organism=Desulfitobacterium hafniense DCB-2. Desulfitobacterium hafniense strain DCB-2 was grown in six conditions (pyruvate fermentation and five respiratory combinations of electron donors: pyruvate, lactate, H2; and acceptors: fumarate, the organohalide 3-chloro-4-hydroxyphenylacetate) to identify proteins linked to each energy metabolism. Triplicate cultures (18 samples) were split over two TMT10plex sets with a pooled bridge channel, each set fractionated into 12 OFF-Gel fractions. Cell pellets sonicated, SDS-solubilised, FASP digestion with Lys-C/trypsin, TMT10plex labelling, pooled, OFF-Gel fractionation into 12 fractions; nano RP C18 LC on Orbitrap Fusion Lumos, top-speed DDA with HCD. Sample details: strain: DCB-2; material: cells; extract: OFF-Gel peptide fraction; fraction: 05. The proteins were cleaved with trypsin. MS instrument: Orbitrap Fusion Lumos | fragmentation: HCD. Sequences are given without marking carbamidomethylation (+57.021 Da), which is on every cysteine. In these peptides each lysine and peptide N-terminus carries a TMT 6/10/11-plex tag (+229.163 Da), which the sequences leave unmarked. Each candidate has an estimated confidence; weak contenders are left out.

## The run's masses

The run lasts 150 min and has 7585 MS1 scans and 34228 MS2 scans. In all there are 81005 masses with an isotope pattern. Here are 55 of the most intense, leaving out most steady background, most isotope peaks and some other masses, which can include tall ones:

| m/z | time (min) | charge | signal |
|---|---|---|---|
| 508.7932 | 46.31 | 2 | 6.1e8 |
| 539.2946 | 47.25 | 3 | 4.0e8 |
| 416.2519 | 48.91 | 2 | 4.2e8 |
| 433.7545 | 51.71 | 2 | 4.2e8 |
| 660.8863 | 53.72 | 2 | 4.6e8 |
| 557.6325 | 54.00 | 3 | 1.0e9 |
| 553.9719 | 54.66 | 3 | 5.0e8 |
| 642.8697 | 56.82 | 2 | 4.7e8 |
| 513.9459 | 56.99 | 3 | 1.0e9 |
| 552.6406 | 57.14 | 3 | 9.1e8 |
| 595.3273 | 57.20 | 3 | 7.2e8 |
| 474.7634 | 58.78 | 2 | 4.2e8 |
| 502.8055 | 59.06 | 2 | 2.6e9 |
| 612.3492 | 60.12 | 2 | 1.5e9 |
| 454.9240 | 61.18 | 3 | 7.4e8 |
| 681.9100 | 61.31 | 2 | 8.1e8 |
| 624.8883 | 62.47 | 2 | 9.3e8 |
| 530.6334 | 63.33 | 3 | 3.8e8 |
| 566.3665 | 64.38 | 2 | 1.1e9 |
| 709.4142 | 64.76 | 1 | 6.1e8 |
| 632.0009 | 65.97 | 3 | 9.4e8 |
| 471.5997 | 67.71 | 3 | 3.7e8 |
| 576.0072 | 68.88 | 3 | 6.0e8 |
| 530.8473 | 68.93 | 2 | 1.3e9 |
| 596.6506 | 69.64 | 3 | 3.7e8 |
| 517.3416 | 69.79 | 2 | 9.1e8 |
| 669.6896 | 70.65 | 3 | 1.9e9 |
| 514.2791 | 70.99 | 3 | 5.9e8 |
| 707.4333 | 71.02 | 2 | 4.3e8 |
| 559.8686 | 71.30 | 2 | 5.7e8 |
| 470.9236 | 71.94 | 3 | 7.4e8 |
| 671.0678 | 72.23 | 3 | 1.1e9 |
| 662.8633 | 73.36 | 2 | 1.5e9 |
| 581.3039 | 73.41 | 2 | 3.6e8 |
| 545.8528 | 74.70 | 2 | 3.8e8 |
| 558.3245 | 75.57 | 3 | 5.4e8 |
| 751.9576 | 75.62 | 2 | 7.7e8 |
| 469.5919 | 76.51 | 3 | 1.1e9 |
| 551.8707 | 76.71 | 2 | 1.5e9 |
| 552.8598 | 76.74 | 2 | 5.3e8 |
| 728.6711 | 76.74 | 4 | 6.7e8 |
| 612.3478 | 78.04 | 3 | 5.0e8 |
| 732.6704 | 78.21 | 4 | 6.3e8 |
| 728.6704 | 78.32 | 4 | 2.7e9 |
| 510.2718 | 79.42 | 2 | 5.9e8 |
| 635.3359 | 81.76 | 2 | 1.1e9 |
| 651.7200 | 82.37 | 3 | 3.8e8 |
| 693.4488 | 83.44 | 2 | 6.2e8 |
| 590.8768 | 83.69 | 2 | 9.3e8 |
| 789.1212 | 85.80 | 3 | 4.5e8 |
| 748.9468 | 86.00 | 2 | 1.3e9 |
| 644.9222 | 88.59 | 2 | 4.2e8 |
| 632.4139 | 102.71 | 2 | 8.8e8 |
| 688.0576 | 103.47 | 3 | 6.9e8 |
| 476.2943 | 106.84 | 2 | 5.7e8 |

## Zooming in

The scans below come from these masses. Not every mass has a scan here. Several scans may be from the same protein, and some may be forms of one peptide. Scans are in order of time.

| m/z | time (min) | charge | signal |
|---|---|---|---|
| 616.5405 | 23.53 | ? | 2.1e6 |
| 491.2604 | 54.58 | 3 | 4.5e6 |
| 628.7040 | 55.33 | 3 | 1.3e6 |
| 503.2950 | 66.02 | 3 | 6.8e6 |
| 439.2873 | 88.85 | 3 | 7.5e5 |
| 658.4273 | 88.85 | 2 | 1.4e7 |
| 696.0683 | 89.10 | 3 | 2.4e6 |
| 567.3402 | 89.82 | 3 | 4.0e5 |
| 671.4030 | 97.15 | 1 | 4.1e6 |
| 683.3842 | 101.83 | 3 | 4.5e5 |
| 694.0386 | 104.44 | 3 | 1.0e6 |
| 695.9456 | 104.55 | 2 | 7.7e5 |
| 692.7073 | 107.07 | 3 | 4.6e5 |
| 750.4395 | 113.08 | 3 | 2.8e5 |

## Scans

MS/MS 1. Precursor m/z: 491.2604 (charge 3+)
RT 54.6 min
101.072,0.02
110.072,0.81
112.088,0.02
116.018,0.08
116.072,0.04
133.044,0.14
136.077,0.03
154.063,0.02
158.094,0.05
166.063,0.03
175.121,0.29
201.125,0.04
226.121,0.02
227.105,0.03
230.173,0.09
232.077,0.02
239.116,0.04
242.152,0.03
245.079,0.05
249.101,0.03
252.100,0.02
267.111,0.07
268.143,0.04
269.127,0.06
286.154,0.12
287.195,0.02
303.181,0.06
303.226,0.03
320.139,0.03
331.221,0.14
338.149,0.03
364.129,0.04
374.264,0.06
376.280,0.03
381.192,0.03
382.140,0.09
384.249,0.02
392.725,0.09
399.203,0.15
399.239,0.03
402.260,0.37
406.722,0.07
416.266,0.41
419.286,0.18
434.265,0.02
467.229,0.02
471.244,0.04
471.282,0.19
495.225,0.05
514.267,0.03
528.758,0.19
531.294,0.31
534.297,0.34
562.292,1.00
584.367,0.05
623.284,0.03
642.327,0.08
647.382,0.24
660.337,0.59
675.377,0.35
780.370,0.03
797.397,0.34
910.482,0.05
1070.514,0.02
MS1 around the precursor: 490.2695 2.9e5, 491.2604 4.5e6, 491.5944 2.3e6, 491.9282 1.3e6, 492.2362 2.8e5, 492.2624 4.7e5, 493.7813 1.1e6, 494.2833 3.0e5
Matched peaks:
y1 +R 175.121
y2 +Q 303.181
y3 +I 416.266
y4 +D 531.294
y5 +E 660.337
y6 +H 797.397
y6 2+ 399.203
y7 +I 910.482
y8 +C 1070.514
y9 3+ +A 381.192
b1 +T 331.221
b2 +A 402.260
b3 +C 562.292
b4 +I 675.377
b5 2+ +H 406.722
b6 2+ +E 471.244
b7 2+ +D 528.758
y1-NH3 158.094
y2-NH3 286.154
y3-NH3 399.239
y4-NH3 514.267
y5-H2O 642.327
y6-NH3 780.370
b2-H2O 384.249
a1 303.226
a2 374.264
a3 534.297
a4 647.382
int(AC) 232.077
int(HE-CO) 239.116
int(IQ) 242.152
int(ED) 245.079
int(HE-H2O) 249.101
int(HE) 267.111
int(HED-H2O) 364.129
int(HED) 382.140
int(IHED) 495.225
Imm-Q 101.072
Imm-H 110.072
Imm-R-NH3 112.088
Imm-C(cam) 133.044
cleaved tag 230.173
Candidates, best first: {"TACIHEDIQR": "very strong"}
Source protein: ABC transporter related (Dhaf_2849, B8FXF3)

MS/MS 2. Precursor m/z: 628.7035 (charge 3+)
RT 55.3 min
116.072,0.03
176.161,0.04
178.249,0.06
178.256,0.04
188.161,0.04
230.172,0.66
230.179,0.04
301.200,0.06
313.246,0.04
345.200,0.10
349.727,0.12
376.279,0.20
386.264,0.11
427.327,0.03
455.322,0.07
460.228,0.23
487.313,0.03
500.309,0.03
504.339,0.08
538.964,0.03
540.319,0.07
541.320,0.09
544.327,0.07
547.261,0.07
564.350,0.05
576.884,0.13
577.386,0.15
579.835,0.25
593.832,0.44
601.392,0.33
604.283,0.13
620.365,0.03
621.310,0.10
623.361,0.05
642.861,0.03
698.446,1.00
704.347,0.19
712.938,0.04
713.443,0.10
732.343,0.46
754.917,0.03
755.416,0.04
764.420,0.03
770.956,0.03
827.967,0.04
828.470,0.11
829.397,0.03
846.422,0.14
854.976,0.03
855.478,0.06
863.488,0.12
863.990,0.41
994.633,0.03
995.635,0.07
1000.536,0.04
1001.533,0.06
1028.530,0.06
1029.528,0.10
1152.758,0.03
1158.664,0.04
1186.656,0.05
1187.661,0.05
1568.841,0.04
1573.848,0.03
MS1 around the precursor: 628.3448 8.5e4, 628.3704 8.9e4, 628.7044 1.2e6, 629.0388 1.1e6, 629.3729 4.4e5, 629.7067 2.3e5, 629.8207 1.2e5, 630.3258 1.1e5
Matched peaks:
y1 +K 376.279
y2 +Q 504.339
y3 +P 601.392
y3 2+ 301.200
y4 +P 698.446
y4 2+ 349.727
y6 +PK 1152.758
y6 2+ 576.884
y9 2+ +SGQ 712.938
b1 +D 345.200
b2 +D 460.228
b3 +S 547.261
b4 +G 604.283
b5 +Q 732.343
b6 +P 829.397
b7 +K 1186.656
b7 2+ 593.832
b10 2+ +PPQ 754.917
y2-NH3 487.313
a5 704.347
a7 1158.664
int(PK-CO) 427.327
int(PK) 455.322
cleaved tag 230.172
y6 2+ isotope 577.386
b10 2+ isotope 755.416
b7 isotope 1187.661
Candidates, best first: {"DDSGQPKPPQK": "very strong"}
Source protein: Sigma54 specific transcriptional regulator, Fis family (Dhaf_4608, B8FXK8)

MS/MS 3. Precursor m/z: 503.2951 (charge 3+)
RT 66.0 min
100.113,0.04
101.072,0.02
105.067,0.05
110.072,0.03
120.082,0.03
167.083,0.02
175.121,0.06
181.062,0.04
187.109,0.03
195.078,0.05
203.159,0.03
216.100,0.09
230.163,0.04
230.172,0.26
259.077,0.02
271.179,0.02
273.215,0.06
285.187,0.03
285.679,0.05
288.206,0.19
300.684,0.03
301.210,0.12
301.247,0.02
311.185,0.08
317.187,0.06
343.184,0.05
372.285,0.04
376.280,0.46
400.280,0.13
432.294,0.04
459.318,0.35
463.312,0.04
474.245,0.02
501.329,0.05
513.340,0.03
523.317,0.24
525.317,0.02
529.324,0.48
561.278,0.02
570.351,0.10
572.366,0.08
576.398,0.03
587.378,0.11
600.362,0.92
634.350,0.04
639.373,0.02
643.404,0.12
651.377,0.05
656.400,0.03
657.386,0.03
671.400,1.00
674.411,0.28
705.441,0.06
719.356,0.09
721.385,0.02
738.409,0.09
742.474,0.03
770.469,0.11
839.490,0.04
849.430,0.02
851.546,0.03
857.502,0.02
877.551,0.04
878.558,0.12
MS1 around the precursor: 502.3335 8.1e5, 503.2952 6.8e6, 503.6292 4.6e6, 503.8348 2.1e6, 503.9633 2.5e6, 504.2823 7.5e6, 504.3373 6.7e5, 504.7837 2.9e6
Matched peaks:
y1 +K 376.280
y2 +M[Oxidation] 523.317
y3 +Q 651.377
y4 +S 738.409
b1 +A 301.210
b2 +V 400.280
b3 +E 529.324
b4 +A 600.362
b5 +A 671.400
b6 +V 770.469
b7 +S 857.502
y2-CH4SO 459.318
y3-CH4SO 587.378
y3-NH3 634.350
y4-CH4SO 674.411
y4-NH3 721.385
b7-H2O 839.490
a1 273.215
a2 372.285
a3 501.329
a4 572.366
a5 643.404
a6 742.474
int(VS) 187.109
int(SQ) 216.100
Imm-Q 101.072
cleaved tag 230.172
Candidates, best first: {"AVEAAVSQM[Oxidation]K": "very strong"}
Source protein: Methyl-accepting chemotaxis sensory transducer (Dhaf_1373, B8G2B1)

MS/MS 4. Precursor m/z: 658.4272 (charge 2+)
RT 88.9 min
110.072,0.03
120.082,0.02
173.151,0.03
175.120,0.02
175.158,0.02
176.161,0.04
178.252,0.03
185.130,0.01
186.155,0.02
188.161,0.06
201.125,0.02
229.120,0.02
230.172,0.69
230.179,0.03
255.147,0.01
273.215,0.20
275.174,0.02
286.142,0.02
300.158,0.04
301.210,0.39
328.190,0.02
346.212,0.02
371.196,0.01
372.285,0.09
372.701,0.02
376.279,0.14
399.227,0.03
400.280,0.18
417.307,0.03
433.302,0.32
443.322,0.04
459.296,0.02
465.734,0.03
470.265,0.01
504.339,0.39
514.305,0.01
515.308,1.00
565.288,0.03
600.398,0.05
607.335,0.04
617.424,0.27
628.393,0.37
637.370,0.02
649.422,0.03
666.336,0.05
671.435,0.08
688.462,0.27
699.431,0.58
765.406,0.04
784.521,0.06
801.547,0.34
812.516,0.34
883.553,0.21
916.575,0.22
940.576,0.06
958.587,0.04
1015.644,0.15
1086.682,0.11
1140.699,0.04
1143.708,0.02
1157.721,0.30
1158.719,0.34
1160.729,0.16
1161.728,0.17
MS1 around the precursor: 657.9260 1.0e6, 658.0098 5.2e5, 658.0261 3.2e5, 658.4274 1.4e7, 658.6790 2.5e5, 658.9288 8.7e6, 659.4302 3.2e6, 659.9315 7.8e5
Matched peaks:
y1 +K 376.279
y2 +G 433.302
y3 +A 504.339
y4 +L 617.424
y5 +A 688.462
y6 +L 801.547
y7 +D 916.575
y8 +V 1015.644
b1 +A 301.210
b2 +V 400.280
b3 +D 515.308
b4 +L 628.393
b5 +A 699.431
b6 +L 812.516
b7 +A 883.553
b8 +G 940.576
y4-NH3 600.398
y5-NH3 671.435
y6-NH3 784.521
a1 273.215
a2 372.285
parent-H2O 2+ 649.422
int(LA) 185.130
int(DL-CO) 201.125
int(DL) 229.120
int(DLA) 300.158
int(VDL) 328.190
int(VDLA) 399.227
cleaved tag 230.172
Candidates, best first: {"AVDLALAGK": "very strong"}
Source protein: Methyl-accepting chemotaxis sensory transducer (Dhaf_1373, B8G2B1)

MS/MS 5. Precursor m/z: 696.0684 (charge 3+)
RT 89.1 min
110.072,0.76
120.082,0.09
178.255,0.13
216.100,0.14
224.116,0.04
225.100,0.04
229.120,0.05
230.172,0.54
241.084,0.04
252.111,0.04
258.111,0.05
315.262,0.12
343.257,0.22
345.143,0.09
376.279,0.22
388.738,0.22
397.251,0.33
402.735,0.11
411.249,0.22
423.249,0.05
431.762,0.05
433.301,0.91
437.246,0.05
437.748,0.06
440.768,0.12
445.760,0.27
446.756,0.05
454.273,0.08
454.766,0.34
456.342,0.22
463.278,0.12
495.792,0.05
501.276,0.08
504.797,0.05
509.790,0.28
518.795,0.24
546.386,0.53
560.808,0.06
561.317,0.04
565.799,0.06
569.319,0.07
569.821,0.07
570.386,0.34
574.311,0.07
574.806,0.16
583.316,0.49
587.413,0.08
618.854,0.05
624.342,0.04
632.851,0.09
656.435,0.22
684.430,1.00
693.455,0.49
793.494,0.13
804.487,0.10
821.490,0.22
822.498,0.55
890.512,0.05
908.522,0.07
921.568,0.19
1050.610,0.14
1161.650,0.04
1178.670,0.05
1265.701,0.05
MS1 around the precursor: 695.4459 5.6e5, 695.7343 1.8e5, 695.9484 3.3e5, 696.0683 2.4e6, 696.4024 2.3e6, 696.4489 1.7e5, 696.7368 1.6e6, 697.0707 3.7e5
Matched peaks:
y1 +K 376.279
y2 +G 433.301
y3 +L 546.386
y4 +F 693.455
y5 +E 822.498
y6 +V 921.568
y7 +E 1050.610
y8 +Q 1178.670
y9 +S 1265.701
b1 +L 343.257
b2 +L 456.342
b3 +N 570.386
b4 +N 684.430
b5 +H 821.490
b5 2+ 411.249
b6 +S 908.522
b6 2+ 454.766
b7 2+ +Q 518.795
b8 2+ +E 583.316
b9 2+ +V 632.851
y5-H2O 804.487
y8-NH3 1161.650
b5-NH3 2+ 402.735
b6-H2O 890.512
b6-H2O 2+ 445.760
b7-H2O 2+ 509.790
b8-H2O 2+ 574.311
b8-NH3 2+ 574.806
b9-NH3 2+ 624.342
a1 315.262
a4 656.435
a5 793.494
int(SQ) 216.100
int(NH-CO) 224.116
int(HS) 225.100
int(EV) 229.120
int(NH) 252.111
int(QE) 258.111
int(SQE) 345.143
Imm-H 110.072
Imm-F 120.082
cleaved tag 230.172
Candidates, best first: {"LLNNHSQEVEFLGK": "very strong"}
Source protein: Sigma54 specific transcriptional regulator, Fis family (Dhaf_4608, B8FXK8)

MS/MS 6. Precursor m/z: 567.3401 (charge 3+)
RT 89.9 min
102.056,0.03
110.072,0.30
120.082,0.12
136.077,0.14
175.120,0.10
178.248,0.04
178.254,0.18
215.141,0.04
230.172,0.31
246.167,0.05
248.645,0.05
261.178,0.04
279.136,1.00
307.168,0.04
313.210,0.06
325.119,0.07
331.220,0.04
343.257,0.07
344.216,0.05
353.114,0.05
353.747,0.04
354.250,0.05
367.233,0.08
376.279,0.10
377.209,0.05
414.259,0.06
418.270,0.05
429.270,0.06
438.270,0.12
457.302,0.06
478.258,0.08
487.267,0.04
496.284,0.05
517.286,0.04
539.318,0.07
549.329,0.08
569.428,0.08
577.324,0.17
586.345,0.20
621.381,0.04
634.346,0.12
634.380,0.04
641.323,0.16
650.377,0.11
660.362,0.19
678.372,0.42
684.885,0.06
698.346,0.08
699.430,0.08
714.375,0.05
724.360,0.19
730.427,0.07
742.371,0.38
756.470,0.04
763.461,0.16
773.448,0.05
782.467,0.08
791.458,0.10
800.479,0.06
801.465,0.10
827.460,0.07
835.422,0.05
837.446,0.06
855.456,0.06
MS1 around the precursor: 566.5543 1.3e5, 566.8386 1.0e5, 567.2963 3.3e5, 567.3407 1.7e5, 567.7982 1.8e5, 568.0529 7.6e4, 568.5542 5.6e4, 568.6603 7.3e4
Matched peaks:
y1 +R 175.120
y7 730.427
y8 +A 801.465
b1 +N 344.216
b2 +I 457.302
b3 +E 586.345
b4 +I 699.430
b5 +T 800.479
y11-NH3 2+ 549.329
b5-H2O 782.467
Imm-E 102.056
cleaved tag 230.172
Candidates, best first: {"NIEITVAGTAQVVR": "strong"}
Source protein: Methyl-accepting chemotaxis sensory transducer (Dhaf_1373, B8G2B1)

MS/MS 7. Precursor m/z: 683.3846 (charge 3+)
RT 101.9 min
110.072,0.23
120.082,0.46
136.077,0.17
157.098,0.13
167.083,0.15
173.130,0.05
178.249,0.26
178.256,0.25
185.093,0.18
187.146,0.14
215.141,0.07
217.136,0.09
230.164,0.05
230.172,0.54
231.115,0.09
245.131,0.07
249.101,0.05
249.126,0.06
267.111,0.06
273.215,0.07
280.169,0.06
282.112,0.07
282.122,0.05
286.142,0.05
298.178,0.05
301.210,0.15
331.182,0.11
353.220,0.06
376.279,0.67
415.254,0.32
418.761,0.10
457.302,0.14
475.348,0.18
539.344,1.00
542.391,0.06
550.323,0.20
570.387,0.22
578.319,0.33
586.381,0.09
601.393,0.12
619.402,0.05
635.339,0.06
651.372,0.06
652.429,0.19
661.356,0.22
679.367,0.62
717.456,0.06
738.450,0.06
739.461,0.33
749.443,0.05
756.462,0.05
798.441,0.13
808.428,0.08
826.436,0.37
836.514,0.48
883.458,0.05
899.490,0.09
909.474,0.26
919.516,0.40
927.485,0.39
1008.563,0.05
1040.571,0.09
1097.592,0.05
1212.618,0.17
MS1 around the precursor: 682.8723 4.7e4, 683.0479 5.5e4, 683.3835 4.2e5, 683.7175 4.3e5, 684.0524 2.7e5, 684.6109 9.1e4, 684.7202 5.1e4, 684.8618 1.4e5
Matched peaks:
y1 +K 376.279
y2 +Y 539.344
y3 +I 652.429
y4 +S 739.461
y5 +P 836.514
y5 2+ 418.761
y7 +GD 1008.563
b1 +A 301.210
b2 +N 415.254
b3 +Y 578.319
b4 +T 679.367
b5 +F 826.436
b6 +T 927.485
b7 +L 1040.571
b8 +G 1097.592
b9 +D 1212.618
b4-H2O 661.356
b5-H2O 808.428
b6-H2O 909.474
a1 273.215
a3 550.323
a4 651.372
a5 798.441
a6 899.490
int(PS-CO) 157.098
int(PS-H2O) 167.083
int(PS) 185.093
int(TL-CO) 187.146
int(TL) 215.141
int(TF-H2O) 231.115
int(TF) 249.126
int(PSI-H2O) 280.169
int(LGD) 286.142
int(PSI) 298.178
Imm-F 120.082
Imm-Y 136.077
cleaved tag 230.172
Candidates, best first: {"ANYTFTLGDPSIYK": "very strong"}
Source protein: Trigger factor domain protein (Dhaf_0724, B8FW02)

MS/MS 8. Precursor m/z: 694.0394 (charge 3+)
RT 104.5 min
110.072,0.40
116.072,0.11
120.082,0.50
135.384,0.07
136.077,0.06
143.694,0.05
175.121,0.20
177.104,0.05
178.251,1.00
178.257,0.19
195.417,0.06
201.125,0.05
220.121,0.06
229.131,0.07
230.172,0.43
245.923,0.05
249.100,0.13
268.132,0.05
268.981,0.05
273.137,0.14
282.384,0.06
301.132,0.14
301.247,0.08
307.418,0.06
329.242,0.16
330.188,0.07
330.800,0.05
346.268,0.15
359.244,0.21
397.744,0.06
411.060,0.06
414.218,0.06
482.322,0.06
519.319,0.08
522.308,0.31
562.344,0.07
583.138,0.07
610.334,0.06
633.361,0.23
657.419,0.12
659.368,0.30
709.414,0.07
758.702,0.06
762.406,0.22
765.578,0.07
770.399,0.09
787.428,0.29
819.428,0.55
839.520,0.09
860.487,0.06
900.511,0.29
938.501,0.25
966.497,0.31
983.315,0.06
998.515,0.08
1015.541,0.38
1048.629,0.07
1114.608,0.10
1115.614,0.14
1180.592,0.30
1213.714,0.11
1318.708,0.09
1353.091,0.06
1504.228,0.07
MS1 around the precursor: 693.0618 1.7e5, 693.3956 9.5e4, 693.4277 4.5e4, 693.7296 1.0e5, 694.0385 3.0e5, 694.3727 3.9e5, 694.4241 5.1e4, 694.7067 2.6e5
Matched peaks:
y1 +R 175.121
y3 +IA 359.244
y4 +Y 522.308
y5 +H 659.368
y5 2+ 330.188
y6 +Q 787.428
y7 +I 900.511
y8 +D 1015.541
y9 +V 1114.608
y11 +GF 1318.708
b1 +V 329.242
b2 +W[Trp->Kynurenin] 519.319
b3 +N 633.361
b4 +E 762.406
b5 +G 819.428
b6 +F 966.497
b8 +VD 1180.592
y2-NH3 229.131
y6-NH3 770.399
y8-NH3 998.515
a1 301.247
a6 938.501
int(HY-CO) 273.137
int(HY) 301.132
int(HYI) 414.218
Imm-H 110.072
Imm-F 120.082
Imm-Y 136.077
cleaved tag 230.172
Candidates, best first: {"VW[Trp->Kynurenin]NEGFVDIQHYIAR": "strong"}
Source protein: Prokaryotic membrane lipoprotein lipid attachment site profile (Dhaf_2969, B8FYR9)

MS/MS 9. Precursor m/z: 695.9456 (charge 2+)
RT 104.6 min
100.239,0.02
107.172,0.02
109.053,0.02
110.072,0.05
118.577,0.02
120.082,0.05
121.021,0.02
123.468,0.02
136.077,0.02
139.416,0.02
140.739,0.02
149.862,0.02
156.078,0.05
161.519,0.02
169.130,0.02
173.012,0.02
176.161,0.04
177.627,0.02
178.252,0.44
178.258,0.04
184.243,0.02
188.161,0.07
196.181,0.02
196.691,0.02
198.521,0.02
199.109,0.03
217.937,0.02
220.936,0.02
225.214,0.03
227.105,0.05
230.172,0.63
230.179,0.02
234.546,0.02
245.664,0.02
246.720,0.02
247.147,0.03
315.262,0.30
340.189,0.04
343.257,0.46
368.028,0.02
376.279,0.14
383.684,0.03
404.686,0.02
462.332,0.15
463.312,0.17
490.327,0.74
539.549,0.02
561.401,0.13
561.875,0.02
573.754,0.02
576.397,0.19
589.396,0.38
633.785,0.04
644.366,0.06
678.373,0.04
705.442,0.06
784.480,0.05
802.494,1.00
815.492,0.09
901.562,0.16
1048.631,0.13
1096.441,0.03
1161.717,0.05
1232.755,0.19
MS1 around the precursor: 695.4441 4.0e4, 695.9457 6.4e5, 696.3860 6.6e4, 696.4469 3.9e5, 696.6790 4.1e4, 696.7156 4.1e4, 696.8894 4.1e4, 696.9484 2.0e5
Matched peaks:
y1 +K 376.279
y2 +S 463.312
y3 +L 576.397
y4 +E 705.442
y5 +P 802.494
y6 +V 901.562
y7 +F 1048.631
b1 +L 343.257
b2 +F 490.327
b3 +V 589.396
b5 +PE 815.492
y5-H2O 784.480
a1 315.262
a2 462.332
a3 561.401
int(PE-CO) 199.109
int(PE) 227.105
int(FV) 247.147
int(PEL) 340.189
Imm-F 120.082
cleaved tag 230.172
Candidates, best first: {"LFVPELSK": "very strong"}
Source protein: Trigger factor domain protein (Dhaf_0724, B8FW02)

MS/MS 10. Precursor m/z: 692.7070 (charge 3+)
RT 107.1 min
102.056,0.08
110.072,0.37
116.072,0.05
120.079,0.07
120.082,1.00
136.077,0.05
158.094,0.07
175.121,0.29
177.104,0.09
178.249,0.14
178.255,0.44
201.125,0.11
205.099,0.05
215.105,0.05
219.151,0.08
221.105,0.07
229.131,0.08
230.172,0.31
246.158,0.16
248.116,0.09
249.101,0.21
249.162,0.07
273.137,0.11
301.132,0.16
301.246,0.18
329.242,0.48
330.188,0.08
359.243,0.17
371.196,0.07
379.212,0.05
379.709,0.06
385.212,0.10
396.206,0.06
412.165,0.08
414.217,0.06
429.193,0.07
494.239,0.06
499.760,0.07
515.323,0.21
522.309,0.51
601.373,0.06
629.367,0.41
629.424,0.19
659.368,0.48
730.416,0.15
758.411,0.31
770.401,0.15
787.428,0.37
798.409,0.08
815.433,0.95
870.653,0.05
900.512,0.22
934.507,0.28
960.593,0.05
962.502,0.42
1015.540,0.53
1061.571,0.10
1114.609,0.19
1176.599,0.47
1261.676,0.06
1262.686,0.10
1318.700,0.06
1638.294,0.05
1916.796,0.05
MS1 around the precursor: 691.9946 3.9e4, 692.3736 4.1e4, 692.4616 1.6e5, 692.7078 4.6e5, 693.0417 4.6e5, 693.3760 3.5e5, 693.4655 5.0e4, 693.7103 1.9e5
Against scan 8, the neutral mass is about 4.00 Da lighter. The peaks in common include that scan's y4, y5, y5 2+, y6, y7, y8, y9 and y11. Shifted by that mass: that scan's b2 to 515.323, b3 to 629.367, b4 to 758.411, b5 to 815.433, b6 to 962.502.
Matched peaks:
y1 +R 175.121
y2 +A 246.158
y3 +I 359.243
y4 +Y 522.309
y5 +H 659.368
y5 2+ 330.188
y6 +Q 787.428
y7 +I 900.512
y8 +D 1015.540
y9 +V 1114.609
y10 +F 1261.676
y11 +G 1318.700
b1 +V 329.242
b2 +W 515.323
b3 +N 629.367
b4 +E 758.411
b5 +G 815.433
b6 +F 962.502
b7 +V 1061.571
b8 +D 1176.599
y1-NH3 158.094
y2-NH3 229.131
y6-NH3 770.401
y8-NH3 2+ 499.760
b5-NH3 798.409
a1 301.246
a3 601.373
a4 730.416
a6 934.507
int(GF-CO) 177.104
int(GF) 205.099
int(VD) 215.105
int(WN-CO) 273.137
int(WN) 301.132
int(IQH) 379.212
int(HYI) 414.217
int(QHY) 429.193
int(DIQH) 494.239
Imm-E 102.056
Imm-H 110.072
Imm-F 120.082
Imm-Y 136.077
cleaved tag 230.172
Candidates, best first: {"VWNEGFVDIQHYIAR": "very strong"}
Source protein: Prokaryotic membrane lipoprotein lipid attachment site profile (Dhaf_2969, B8FYR9)

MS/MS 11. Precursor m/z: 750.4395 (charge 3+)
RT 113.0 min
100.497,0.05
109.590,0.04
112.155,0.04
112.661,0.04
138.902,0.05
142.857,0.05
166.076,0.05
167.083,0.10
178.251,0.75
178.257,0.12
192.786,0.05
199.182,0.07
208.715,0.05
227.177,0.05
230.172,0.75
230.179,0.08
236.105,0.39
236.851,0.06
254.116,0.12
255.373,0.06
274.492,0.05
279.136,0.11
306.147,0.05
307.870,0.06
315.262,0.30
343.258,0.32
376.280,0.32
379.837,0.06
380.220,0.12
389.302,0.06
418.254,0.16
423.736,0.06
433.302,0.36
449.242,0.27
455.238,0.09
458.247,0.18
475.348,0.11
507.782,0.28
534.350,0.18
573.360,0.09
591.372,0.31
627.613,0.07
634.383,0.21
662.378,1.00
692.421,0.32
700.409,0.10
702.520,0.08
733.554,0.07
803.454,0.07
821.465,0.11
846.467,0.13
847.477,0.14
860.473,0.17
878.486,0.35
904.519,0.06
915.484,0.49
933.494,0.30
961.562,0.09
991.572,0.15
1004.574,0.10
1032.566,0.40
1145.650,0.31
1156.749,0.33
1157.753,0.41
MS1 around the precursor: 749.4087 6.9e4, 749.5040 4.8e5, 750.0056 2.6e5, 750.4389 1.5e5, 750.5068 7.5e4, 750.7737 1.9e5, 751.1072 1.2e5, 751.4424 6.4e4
Matched peaks:
y1 +K 376.280
y2 +G 433.302
y3 +T 534.350
y4 +G 591.372
y5 +T 692.421
y6 +E 821.465
y7 +G 878.486
y8 +L 991.572
b2 +TS 418.254
b4 +PF 662.378
b6 +PS 846.467
b7 +S 933.494
b8 +V 1032.566
b9 +L 1145.650
y4-H2O 573.360
y6-H2O 803.454
y7-H2O 860.473
b7-H2O 915.484
a4 634.383
a8 1004.574
int(LL-CO) 199.182
int(LL) 227.177
cleaved tag 230.172
b6 isotope 847.477
Candidates, best first: {"TSPFPSSVLLLGETGTGK": "very strong"}
Source protein: Sigma54 specific transcriptional regulator, Fis family (Dhaf_4608, B8FXK8)

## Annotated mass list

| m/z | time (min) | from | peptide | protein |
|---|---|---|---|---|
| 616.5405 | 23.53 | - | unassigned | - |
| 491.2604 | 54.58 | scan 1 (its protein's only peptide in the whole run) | TACIHEDIQR | ABC transporter related (B8FXF3) (rests on one peptide) |
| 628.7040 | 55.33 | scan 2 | DDSGQPKPPQK | Sigma54 specific transcriptional regulator, Fis family (B8FXK8) |
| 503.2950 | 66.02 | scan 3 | AVEAAVSQM[Oxidation]K | Methyl-accepting chemotaxis sensory transducer (B8G2B1) |
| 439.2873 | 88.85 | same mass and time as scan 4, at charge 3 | AVDLALAGK | Methyl-accepting chemotaxis sensory transducer (B8G2B1) |
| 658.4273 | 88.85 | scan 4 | AVDLALAGK | Methyl-accepting chemotaxis sensory transducer (B8G2B1) |
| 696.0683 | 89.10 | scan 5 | LLNNHSQEVEFLGK | Sigma54 specific transcriptional regulator, Fis family (B8FXK8) |
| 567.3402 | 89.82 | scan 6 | NIEITVAGTAQVVR | Methyl-accepting chemotaxis sensory transducer (B8G2B1) |
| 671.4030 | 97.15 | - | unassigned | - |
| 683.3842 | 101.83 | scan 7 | ANYTFTLGDPSIYK | Trigger factor domain protein (B8FW02) |
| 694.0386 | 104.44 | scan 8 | VW[Trp->Kynurenin]NEGFVDIQHYIAR | Prokaryotic membrane lipoprotein lipid attachment site profile (B8FYR9) |
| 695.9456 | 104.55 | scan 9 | LFVPELSK | Trigger factor domain protein (B8FW02) |
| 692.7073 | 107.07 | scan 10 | VWNEGFVDIQHYIAR | Prokaryotic membrane lipoprotein lipid attachment site profile (B8FYR9) |
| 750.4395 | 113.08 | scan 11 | TSPFPSSVLLLGETGTGK | Sigma54 specific transcriptional regulator, Fis family (B8FXK8) |

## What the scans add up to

- Scans 2, 5 and 11: 3 peptides of Sigma54 specific transcriptional regulator, Fis family (Dhaf_4608, B8FXK8). These scans cover residues 269-279, 337-350 and 364-381 of its 666 residues.
- Scans 3, 4 and 6: 3 peptides of Methyl-accepting chemotaxis sensory transducer (Dhaf_1373, B8G2B1). These scans cover residues 133-141 and 355-378 of its 571 residues.
- Scans 7 and 9: 2 peptides of Trigger factor domain protein (Dhaf_0724, B8FW02). These scans cover residues 65-86 of its 319 residues.